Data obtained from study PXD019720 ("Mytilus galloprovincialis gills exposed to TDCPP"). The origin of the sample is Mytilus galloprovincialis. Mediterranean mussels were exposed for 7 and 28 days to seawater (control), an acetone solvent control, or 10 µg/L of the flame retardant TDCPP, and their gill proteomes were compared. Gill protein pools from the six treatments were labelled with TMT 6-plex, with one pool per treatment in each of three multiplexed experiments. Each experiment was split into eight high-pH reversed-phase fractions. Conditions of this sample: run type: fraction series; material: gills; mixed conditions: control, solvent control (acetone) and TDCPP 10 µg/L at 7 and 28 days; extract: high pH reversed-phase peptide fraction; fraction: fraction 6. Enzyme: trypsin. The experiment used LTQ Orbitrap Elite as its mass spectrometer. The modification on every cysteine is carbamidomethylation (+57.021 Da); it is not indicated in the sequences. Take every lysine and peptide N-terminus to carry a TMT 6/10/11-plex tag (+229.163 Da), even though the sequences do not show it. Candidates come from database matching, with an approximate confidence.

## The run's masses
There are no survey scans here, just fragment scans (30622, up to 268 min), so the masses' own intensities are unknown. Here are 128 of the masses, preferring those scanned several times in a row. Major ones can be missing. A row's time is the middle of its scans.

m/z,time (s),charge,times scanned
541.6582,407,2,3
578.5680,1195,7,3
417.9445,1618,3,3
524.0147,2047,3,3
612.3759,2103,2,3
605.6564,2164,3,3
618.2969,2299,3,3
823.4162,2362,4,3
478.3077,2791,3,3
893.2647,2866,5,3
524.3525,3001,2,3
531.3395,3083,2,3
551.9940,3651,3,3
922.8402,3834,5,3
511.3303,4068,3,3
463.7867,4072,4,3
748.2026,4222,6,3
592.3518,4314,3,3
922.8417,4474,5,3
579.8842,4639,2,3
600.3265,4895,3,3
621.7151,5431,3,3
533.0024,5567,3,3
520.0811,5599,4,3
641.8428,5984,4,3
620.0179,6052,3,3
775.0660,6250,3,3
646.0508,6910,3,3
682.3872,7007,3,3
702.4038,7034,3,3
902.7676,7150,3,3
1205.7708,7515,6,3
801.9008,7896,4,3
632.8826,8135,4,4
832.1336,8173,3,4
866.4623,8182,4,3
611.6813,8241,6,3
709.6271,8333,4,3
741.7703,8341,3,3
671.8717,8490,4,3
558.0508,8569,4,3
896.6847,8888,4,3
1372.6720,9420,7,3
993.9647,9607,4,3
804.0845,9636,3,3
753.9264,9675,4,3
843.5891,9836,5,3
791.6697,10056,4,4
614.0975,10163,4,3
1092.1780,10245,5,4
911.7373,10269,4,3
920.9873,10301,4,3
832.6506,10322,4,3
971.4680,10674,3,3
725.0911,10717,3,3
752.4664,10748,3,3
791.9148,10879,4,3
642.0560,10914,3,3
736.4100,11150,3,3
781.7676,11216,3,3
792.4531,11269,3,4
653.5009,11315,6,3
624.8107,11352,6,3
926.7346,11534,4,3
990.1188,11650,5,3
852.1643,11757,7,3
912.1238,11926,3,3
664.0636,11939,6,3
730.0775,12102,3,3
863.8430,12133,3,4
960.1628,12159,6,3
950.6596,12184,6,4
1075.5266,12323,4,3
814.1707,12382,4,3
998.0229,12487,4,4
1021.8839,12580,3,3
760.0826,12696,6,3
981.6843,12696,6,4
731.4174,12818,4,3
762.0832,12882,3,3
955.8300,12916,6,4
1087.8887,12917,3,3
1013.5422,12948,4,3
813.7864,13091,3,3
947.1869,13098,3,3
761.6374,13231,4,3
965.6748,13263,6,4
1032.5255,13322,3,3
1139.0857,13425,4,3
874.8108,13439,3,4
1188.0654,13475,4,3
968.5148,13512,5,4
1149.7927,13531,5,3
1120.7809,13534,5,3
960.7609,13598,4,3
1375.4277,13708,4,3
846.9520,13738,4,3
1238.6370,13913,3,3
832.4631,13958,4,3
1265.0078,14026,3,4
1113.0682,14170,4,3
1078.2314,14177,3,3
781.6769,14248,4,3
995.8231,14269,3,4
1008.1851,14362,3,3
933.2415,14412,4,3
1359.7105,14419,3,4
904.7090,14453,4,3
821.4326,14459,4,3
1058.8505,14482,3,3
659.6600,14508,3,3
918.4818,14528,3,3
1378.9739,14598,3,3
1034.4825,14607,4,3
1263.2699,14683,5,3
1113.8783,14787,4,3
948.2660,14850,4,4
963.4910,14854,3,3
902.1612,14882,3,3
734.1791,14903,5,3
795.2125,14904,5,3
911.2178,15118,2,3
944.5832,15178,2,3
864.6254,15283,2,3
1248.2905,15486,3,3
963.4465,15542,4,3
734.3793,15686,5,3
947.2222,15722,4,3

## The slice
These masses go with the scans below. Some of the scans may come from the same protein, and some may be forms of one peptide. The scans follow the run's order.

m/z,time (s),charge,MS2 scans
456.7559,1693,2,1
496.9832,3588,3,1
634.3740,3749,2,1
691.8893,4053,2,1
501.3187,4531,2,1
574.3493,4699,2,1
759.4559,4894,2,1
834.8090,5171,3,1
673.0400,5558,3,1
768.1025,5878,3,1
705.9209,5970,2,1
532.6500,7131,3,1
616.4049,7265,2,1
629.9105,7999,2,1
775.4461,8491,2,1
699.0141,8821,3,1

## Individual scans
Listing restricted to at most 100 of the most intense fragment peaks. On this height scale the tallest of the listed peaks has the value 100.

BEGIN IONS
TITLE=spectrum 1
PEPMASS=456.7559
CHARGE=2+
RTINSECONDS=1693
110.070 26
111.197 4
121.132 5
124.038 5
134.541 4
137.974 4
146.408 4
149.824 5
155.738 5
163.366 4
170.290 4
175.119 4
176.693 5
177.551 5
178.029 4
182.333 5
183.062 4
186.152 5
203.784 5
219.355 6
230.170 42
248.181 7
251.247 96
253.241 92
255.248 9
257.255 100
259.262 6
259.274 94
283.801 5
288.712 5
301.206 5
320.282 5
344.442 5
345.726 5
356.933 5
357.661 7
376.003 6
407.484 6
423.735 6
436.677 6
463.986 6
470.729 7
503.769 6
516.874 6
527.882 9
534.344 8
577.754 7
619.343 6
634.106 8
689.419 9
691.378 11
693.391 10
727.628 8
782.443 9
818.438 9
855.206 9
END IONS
Top candidate: unknown

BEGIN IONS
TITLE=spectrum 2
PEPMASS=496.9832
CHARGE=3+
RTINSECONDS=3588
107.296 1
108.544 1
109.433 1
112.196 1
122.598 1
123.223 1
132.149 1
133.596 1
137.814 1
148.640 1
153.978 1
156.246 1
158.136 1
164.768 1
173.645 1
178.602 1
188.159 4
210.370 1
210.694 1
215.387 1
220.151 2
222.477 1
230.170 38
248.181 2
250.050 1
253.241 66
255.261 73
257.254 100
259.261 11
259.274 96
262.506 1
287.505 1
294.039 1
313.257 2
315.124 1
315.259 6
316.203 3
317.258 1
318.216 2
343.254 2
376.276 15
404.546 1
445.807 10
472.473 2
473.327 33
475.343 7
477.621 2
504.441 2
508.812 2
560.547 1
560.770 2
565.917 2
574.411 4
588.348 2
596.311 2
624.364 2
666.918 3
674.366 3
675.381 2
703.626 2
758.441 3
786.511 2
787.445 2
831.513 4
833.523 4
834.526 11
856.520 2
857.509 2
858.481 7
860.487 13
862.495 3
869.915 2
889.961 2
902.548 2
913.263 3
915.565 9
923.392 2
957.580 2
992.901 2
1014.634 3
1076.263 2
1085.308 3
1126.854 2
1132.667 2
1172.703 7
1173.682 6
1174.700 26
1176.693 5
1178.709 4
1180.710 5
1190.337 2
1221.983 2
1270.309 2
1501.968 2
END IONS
Top candidate: INKSDPK (prob. 75%) or other (prob. 25%)
From: T-complex protein 1 subunit eta (MGAL_10B032682, A0A8B6BET1), if the peptide is right
Assigned peaks:
230.170	cleaved tag
473.327	y2
376.276	y1
315.259	a1
1014.634	y5-H2O
675.381	y4
508.812	b5 2+
343.254	b1
588.348	y3

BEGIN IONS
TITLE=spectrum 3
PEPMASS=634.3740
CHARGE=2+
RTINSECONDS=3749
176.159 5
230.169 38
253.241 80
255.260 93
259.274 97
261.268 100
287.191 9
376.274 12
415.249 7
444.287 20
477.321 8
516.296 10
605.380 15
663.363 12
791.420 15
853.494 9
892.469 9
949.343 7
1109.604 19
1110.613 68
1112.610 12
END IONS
Top candidate: GQTFQTK (prob. 99%)
From: tRNA (adenine(58)-N(1))-methyltransferase catalytic subunit TRMT61A (MGAL_10B018926, A0A8B6HTQ5)
Assigned peaks:
230.169	cleaved tag
791.420	b5
605.380	y3
376.274	y1
663.363	b4
516.296	b3
853.494	y5
892.469	b6
287.191	b1
477.321	y2
415.249	b2

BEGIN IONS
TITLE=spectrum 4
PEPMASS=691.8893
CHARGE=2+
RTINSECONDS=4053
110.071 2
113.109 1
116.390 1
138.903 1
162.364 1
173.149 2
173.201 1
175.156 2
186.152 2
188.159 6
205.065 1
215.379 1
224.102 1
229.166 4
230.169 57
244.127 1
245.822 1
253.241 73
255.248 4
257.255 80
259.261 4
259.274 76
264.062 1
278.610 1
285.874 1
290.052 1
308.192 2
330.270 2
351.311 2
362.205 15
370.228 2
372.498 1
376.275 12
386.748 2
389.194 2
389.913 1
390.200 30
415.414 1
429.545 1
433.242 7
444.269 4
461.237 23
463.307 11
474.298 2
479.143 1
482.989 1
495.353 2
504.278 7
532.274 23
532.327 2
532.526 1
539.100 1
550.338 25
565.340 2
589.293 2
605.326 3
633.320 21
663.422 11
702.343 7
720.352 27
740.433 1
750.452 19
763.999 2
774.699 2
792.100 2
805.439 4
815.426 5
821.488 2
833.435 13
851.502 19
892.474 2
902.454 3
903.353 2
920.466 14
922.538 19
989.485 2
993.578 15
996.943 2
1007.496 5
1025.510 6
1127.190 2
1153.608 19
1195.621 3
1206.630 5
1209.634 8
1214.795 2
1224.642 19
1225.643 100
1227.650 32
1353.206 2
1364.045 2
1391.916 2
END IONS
Top candidate: CAATSLSSK (prob. 99%)
From: T-complex protein 1 subunit eta (MGAL_10B032682, A0A8B6BET1)
Assigned peaks:
230.169	cleaved tag
390.200	b1
720.352	b5
550.338	y3
461.237	b2
532.274	b3
633.320	b4
750.452	y5
922.538	y7
851.502	y6
993.578	y8
362.205	a1
920.466	b7
833.435	b6
376.275	y1
663.422	y4
463.307	y2
504.278	a3
702.343	b5-H2O
433.242	a2
1007.496	b8
815.426	b6-H2O
805.439	a6
605.326	a4
902.454	b7-H2O
892.474	a7
989.485	b8-H2O
532.327	y3-H2O
244.127	internal AAT

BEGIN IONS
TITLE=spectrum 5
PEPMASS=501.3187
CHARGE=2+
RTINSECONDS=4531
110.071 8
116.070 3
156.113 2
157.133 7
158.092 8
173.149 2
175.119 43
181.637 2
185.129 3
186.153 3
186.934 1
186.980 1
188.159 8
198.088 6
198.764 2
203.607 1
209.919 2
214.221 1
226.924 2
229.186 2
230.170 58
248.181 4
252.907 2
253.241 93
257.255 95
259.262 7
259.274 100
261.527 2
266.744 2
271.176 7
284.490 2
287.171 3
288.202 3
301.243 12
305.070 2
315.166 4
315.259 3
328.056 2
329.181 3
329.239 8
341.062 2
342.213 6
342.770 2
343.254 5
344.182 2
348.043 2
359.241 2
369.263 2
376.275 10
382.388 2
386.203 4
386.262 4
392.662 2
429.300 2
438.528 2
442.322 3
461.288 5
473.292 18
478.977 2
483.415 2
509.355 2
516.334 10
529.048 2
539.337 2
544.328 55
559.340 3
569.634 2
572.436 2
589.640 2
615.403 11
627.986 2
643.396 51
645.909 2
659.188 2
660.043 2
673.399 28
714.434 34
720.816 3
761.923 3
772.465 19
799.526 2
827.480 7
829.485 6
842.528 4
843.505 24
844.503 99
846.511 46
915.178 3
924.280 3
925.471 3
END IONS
Top candidate: VGSAVALR (prob. 99%)
From: C-terminal-binding protein 2 (MGAL_10B051671, A0A8B6H0Z8)
Assigned peaks:
230.170	cleaved tag
544.328	b4
643.396	b5
175.119	y1
714.434	b6
673.399	y7
473.292	b3
301.243	a1
615.403	a5
516.334	a4
158.092	y1-NH3
329.239	b1
271.176	y2-NH3
342.213	y3-NH3
386.262	b2
315.166	internal GSAV
288.202	y2
329.181	internal SAVA
359.241	y3

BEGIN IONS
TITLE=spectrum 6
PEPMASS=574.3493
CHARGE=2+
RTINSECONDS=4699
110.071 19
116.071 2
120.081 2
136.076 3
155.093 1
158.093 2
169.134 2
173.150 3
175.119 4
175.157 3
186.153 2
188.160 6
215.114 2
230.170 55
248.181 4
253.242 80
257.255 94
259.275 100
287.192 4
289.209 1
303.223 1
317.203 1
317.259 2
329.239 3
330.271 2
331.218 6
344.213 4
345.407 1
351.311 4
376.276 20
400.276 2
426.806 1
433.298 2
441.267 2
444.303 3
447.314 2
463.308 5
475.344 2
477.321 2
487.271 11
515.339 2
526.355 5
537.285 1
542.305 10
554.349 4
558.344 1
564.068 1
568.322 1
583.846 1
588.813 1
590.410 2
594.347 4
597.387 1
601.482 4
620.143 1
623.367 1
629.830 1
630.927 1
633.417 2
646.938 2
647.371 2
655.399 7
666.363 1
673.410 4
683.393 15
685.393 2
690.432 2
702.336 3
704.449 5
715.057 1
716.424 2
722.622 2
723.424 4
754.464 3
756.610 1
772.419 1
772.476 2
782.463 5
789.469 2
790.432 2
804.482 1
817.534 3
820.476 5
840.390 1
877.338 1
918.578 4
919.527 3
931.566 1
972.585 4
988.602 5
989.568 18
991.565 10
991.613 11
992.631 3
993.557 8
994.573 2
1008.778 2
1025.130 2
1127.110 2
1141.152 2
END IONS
Top candidate: GGPIMSK (prob. 90%)
From: Mitochondria-eating protein (MGAL_10B067392, A0A8B6D3I1)
Assigned peaks:
230.170	cleaved tag
376.276	y1
526.355	a4
463.308	y2
554.349	b4
344.213	b2
594.347	y3
287.192	b1
685.393	b5
441.267	b3
772.419	b6
804.482	y5
Probable co-eluting peptide: TLAGTVK, 2+, precursor 574.38. Ions: b2 444.303, y2 475.344, b3 515.339, y4 633.417, b5 673.410, y5 704.449, b6 772.476, y6 817.534

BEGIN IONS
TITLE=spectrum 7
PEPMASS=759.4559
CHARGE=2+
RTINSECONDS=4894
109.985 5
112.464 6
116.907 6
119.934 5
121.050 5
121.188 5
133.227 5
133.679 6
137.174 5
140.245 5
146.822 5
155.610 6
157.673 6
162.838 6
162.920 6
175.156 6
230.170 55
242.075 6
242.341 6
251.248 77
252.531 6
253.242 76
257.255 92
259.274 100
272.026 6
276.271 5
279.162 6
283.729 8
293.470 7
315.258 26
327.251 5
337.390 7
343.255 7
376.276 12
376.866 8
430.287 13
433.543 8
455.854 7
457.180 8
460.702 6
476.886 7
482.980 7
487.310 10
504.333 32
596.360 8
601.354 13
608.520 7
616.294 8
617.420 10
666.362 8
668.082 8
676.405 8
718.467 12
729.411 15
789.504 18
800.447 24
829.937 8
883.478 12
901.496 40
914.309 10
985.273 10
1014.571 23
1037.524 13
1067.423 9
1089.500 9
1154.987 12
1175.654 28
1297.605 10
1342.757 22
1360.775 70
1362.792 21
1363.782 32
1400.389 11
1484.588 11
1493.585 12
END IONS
Top candidate: ISGNQATIQK (prob. 99%)
From: Rho GTPase-activating protein 12/27 (MGAL_10B013396, A0A8B6CZZ7)
Assigned peaks:
230.170	cleaved tag
901.496	b7
504.333	y2
1175.654	y9
315.258	a1
800.447	b6
1014.571	b8
789.504	y5
729.411	b5
430.287	b2
601.354	b4
376.276	y1
718.467	y4
883.478	b7-H2O
617.420	y3
487.310	b3
343.255	b1

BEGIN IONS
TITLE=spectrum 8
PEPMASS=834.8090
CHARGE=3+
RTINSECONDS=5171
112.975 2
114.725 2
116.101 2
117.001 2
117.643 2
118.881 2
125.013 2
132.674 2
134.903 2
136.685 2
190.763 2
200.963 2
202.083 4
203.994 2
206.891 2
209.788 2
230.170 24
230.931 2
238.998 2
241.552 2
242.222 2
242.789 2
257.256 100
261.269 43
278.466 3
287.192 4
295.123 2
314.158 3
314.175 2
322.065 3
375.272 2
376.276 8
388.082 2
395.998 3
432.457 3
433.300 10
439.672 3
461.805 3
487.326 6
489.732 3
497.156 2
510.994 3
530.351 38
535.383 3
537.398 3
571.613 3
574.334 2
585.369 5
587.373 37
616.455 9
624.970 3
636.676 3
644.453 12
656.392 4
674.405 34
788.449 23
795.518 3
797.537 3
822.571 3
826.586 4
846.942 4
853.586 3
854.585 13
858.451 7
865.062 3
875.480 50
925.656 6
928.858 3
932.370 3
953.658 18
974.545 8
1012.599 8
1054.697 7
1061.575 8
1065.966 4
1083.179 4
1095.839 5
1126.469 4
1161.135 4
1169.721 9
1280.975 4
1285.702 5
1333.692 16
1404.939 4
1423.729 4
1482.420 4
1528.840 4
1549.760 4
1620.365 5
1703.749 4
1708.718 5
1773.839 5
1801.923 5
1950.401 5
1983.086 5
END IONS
Top candidate: none found

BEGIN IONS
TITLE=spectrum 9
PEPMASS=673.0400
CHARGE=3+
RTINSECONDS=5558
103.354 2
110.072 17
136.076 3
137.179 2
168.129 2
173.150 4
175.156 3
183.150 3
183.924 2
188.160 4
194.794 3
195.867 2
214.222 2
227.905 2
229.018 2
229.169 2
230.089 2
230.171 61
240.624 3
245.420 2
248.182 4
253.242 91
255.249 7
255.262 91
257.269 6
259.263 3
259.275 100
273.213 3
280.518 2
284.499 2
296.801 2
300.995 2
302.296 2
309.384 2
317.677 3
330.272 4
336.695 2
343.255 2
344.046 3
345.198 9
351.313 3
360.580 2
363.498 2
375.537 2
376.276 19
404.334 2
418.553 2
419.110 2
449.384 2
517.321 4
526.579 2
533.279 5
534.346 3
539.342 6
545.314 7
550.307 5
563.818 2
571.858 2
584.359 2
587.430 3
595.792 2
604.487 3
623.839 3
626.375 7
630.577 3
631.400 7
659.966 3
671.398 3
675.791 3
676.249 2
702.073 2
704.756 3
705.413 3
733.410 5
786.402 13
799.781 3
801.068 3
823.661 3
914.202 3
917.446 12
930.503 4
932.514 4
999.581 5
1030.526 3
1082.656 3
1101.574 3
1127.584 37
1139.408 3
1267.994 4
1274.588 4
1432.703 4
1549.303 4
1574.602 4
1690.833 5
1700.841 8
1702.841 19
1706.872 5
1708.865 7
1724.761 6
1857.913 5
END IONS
Top candidate: DTSKPIMCSYK (prob. 99%)
From: Cytoplasmic phosphatidylinositol transfer protein 1 (MGAL_10B081384, A0A8B6BHL6)
Assigned peaks:
230.171	cleaved tag
1127.584	y7
376.276	y1
786.402	y4
917.446	y5
345.198	b1
626.375	y3
539.342	y2
533.279	b3
1030.526	y6
1082.656	b6-H2O
136.076	imm Y

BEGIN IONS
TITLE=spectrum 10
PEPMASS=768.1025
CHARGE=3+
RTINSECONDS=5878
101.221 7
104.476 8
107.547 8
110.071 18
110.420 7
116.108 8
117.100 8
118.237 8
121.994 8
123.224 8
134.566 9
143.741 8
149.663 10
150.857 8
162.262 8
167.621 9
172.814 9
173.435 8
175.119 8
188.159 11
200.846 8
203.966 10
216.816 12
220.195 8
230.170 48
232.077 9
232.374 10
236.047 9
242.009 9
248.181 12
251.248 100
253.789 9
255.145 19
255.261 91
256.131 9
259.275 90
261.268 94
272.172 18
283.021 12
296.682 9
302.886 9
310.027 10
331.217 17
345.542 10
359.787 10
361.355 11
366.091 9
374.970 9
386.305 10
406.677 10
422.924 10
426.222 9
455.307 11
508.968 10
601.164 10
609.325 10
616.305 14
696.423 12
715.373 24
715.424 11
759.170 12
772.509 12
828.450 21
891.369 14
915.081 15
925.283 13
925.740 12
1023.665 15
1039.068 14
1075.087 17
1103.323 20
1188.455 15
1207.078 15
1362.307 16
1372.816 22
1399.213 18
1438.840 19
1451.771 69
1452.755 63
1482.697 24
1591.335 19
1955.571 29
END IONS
Top candidate: TYKPGGGNIQIVNETPR (prob. 90%)
From: Microtubule-associated protein (MGAL_10B011296, A0A8B6CJI3)
Assigned peaks:
1451.771	y14
230.170	cleaved tag
715.373	y6
828.450	y7
255.145	y2-NH3
272.172	y2
331.217	b1
616.305	y5
175.119	y1

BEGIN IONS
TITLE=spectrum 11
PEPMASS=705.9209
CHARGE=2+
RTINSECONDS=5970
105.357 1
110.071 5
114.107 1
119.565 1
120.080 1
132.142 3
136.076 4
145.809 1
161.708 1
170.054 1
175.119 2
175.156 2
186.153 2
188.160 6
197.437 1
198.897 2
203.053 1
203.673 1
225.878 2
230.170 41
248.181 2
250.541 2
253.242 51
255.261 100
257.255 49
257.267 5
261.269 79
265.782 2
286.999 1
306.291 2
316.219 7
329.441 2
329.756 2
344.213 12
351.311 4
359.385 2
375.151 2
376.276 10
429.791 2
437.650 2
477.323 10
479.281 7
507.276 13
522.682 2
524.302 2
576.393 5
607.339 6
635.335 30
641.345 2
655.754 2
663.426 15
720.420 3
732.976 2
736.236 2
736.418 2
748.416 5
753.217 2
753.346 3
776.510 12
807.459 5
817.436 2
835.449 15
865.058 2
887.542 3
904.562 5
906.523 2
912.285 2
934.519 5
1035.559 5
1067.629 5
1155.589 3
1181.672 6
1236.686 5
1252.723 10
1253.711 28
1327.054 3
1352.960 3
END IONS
Top candidate: NYQISVTK (prob. 99%)
From: NTR domain-containing protein (MGAL_10B092205A, A0A8B6BPL4)
Assigned peaks:
230.170	cleaved tag
635.335	b3
835.449	b5
663.426	y4
507.276	b2
344.213	b1
776.510	y5
477.323	y2
376.276	y1
479.281	a2
316.219	a1
607.339	a3
1067.629	y7
748.416	b4
807.459	a5
576.393	y3
1035.559	b7
934.519	b6
904.562	y6
136.076	imm Y
720.420	a4
887.542	y6-NH3
817.436	b5-H2O
906.523	a6

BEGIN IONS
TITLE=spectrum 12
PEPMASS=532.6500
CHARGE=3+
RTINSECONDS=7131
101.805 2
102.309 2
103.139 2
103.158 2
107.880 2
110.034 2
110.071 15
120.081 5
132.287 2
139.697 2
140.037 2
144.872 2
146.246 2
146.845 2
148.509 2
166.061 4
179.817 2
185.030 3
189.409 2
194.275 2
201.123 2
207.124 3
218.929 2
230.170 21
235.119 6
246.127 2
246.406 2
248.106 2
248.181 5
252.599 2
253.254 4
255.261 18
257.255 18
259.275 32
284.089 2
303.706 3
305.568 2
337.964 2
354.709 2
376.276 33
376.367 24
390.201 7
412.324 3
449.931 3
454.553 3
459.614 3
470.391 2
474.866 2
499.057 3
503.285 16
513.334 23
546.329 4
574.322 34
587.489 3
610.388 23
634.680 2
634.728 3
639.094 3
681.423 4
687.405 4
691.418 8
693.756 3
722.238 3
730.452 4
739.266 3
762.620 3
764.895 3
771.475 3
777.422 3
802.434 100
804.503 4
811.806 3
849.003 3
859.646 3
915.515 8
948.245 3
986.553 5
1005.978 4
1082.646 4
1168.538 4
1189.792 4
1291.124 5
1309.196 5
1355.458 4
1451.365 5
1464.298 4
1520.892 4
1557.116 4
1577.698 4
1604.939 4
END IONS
Top candidate: CLALDLAPHK (prob. 99%)
From: Uncharacterized protein (MGAL_10B072183, A0A8B6F5J0)
Assigned peaks:
802.434	b5
574.322	b3
376.276	y1
610.388	y3
513.334	y2
230.170	cleaved tag
503.285	b2
110.071	imm H
915.515	b6
390.201	b1
235.119	internal PH
986.553	b7
681.423	y4
687.405	b4
546.329	a3
207.124	internal PH-CO

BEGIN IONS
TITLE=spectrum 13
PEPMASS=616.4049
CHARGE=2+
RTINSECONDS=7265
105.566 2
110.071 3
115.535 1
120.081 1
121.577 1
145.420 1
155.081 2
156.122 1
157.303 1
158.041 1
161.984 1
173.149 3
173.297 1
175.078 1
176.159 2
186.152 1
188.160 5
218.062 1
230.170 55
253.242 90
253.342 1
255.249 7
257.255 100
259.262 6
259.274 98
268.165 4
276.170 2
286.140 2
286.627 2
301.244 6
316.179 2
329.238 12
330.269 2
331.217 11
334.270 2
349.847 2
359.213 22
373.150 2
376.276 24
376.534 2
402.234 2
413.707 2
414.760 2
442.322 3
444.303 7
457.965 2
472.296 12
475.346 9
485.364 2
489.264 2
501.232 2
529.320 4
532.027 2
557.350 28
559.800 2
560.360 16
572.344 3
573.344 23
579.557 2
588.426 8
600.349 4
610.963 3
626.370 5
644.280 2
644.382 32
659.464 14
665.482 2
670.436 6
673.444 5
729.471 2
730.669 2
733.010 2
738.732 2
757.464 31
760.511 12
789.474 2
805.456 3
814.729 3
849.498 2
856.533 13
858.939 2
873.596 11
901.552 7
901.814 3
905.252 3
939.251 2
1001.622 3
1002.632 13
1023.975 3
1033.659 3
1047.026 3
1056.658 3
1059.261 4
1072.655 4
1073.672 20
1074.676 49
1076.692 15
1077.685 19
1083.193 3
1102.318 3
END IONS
Top candidate: ELTALVK (prob. 90%) or ELTAIVK (prob. 5%)
Mass alone cannot separate the I and L versions.
From: Putative C1q domain containing protein MgC1q5 (MgC1q5, F0V442)
Assigned peaks under the best match:
230.170	cleaved tag
644.382	b4
757.464	b5
376.276	y1
573.344	b3
359.213	b1
659.464	y4
856.533	b6
760.511	y5
472.296	b2
331.217	a1
873.596	y6
475.346	y2
588.426	y3
444.303	a2
626.370	b4-H2O
729.471	a5

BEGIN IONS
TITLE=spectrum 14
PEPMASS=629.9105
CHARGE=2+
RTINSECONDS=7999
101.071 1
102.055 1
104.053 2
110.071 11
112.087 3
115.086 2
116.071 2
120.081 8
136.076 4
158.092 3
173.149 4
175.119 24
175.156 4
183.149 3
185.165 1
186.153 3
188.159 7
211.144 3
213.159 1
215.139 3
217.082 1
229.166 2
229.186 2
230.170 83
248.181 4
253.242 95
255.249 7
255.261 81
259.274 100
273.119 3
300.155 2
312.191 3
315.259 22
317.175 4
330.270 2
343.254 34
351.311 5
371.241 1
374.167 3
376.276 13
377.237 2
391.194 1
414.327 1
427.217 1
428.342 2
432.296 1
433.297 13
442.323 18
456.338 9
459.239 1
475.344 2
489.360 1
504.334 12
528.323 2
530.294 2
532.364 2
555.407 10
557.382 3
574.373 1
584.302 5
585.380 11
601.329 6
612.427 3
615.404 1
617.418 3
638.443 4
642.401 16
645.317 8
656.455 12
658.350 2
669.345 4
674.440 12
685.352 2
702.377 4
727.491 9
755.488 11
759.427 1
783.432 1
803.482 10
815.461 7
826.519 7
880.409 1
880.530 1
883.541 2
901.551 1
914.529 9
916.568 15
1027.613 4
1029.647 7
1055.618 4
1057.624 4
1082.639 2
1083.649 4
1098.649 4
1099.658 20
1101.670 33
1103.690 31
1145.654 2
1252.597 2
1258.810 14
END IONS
Top candidate: LLEGIAGK (prob. 85%) or LLEGLAGK (prob. 10%)
Mass alone cannot separate the I and L versions.
From: NTR domain-containing protein (MGAL_10B092205A, A0A8B6BPL4)
Assigned peaks under the best match:
230.170	cleaved tag
343.254	b1
315.259	a1
642.401	b4
916.568	y7
1258.810	prec
433.297	y2
376.276	y1
504.334	y3
674.440	y5
755.488	b5
585.380	b3
803.482	y6
727.491	a5
456.338	b2
826.519	b6
617.418	y4
557.382	a3
300.155	internal LEG
428.342	a2
883.541	b7
102.055	imm E

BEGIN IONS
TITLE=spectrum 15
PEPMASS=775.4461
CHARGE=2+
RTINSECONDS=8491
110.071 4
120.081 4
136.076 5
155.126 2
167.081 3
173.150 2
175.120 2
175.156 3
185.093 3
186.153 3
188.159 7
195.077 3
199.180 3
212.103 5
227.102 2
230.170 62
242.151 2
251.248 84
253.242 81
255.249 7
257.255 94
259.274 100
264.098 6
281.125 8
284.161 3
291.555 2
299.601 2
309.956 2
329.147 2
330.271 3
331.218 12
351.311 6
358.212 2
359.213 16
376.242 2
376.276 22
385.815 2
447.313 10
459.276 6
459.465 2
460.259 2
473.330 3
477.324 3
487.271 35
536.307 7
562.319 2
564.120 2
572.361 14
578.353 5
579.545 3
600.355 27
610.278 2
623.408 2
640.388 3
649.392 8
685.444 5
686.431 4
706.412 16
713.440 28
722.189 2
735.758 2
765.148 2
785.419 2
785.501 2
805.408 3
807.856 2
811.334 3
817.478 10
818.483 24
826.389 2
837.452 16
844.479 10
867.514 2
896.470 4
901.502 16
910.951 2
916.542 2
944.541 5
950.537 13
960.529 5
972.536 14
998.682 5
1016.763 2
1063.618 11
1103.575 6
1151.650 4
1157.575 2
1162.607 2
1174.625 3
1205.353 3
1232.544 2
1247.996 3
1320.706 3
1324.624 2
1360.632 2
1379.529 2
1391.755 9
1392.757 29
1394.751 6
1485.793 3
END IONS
Top candidate: EQLLMGAMAK (prob. 99%)
From: T-complex protein 1 subunit eta (MGAL_10B032682, A0A8B6BET1)
Assigned peaks:
230.170	cleaved tag
487.271	b2
713.440	b4
600.355	b3
376.276	y1
359.213	b1
706.412	y5
837.452	y6
901.502	b6
972.536	b7
572.361	a3
950.537	y7
331.218	a1
1063.618	y8
844.479	b5
447.313	y2
649.392	y4
459.276	a2
1103.575	b8
578.353	y3
685.444	a4
944.541	a7
1174.625	b9

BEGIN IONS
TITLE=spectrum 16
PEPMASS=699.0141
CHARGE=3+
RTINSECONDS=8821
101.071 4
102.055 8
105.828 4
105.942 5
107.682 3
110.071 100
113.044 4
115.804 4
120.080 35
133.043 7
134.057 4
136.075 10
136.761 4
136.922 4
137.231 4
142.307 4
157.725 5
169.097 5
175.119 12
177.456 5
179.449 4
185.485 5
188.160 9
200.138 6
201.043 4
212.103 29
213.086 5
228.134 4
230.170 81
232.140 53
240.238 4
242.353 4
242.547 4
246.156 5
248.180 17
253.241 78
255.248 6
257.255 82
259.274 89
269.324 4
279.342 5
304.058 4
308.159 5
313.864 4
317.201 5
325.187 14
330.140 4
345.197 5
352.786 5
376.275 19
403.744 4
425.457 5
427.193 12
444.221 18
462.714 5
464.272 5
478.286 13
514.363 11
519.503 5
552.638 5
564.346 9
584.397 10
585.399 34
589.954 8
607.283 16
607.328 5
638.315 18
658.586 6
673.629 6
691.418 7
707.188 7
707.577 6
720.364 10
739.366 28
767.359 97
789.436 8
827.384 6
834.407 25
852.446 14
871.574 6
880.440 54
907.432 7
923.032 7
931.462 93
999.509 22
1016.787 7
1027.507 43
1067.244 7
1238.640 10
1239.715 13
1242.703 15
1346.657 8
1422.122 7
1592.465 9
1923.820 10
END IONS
Top candidate: FTCELFHPNIYPDGR (prob. 99%)
From: Ubiquitin-conjugating enzyme E2 G2 (MGAL_10B061461, A0A8B6FWY6)
Assigned peaks:
110.071	imm H
767.359	b4
931.462	y8
230.170	cleaved tag
880.440	b5
232.140	y2
1027.507	b6
120.080	imm F
212.103	internal PN
739.366	a4
834.407	y7
999.509	a6
638.315	b3
444.221	y4
607.283	y5
325.187	internal PNI
852.446	a5
478.286	b2
175.119	y1
427.193	y4-NH3
136.075	imm Y
720.364	y6
102.055	imm E
133.043	imm C(cam)
200.138	internal NI-CO
213.086	internal PD
330.140	y3-NH3
228.134	internal NI

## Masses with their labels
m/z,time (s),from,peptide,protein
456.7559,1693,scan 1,no label,-
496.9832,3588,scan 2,INKSDPK (uncertain),"T-complex protein 1 subunit eta (A0A8B6BET1), if the peptide is right"
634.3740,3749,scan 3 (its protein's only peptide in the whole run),GQTFQTK,tRNA (adenine(58)-N(1))-methyltransferase catalytic subunit TRMT61A (A0A8B6HTQ5) (rests on one peptide)
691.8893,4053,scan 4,CAATSLSSK,T-complex protein 1 subunit eta (A0A8B6BET1)
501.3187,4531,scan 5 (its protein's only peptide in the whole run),VGSAVALR,C-terminal-binding protein 2 (A0A8B6H0Z8) (rests on one peptide)
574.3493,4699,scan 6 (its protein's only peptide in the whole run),GGPIMSK,Mitochondria-eating protein (A0A8B6D3I1) (rests on one peptide)
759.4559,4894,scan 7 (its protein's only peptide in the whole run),ISGNQATIQK,Rho GTPase-activating protein 12/27 (A0A8B6CZZ7) (rests on one peptide)
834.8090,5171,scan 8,no label,-
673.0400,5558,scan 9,DTSKPIMCSYK,Cytoplasmic phosphatidylinositol transfer protein 1 (A0A8B6BHL6)
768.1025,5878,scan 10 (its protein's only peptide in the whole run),TYKPGGGNIQIVNETPR,Microtubule-associated protein (A0A8B6CJI3) (rests on one peptide)
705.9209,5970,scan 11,NYQISVTK,NTR domain-containing protein (A0A8B6BPL4)
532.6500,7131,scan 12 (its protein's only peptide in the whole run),CLALDLAPHK,Uncharacterized protein (A0A8B6F5J0) (rests on one peptide)
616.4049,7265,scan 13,ELTALVK,MgC1q5
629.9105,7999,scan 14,LLEGIAGK,NTR domain-containing protein (A0A8B6BPL4)
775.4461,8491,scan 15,EQLLMGAMAK,T-complex protein 1 subunit eta (A0A8B6BET1)
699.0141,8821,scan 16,FTCELFHPNIYPDGR,Ubiquitin-conjugating enzyme E2 G2 (A0A8B6FWY6)

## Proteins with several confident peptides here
- Scans 4 and 15: 2 peptides of T-complex protein 1 subunit eta (MGAL_10B032682, A0A8B6BET1). These scans cover residues 164-172 and 437-446 of its 549 residues. Scan 2 may belong here too.
- Scans 11 and 14: 2 peptides of NTR domain-containing protein (MGAL_10B092205A, A0A8B6BPL4). These scans cover residues 68-75 and 141-148 of its 198 residues.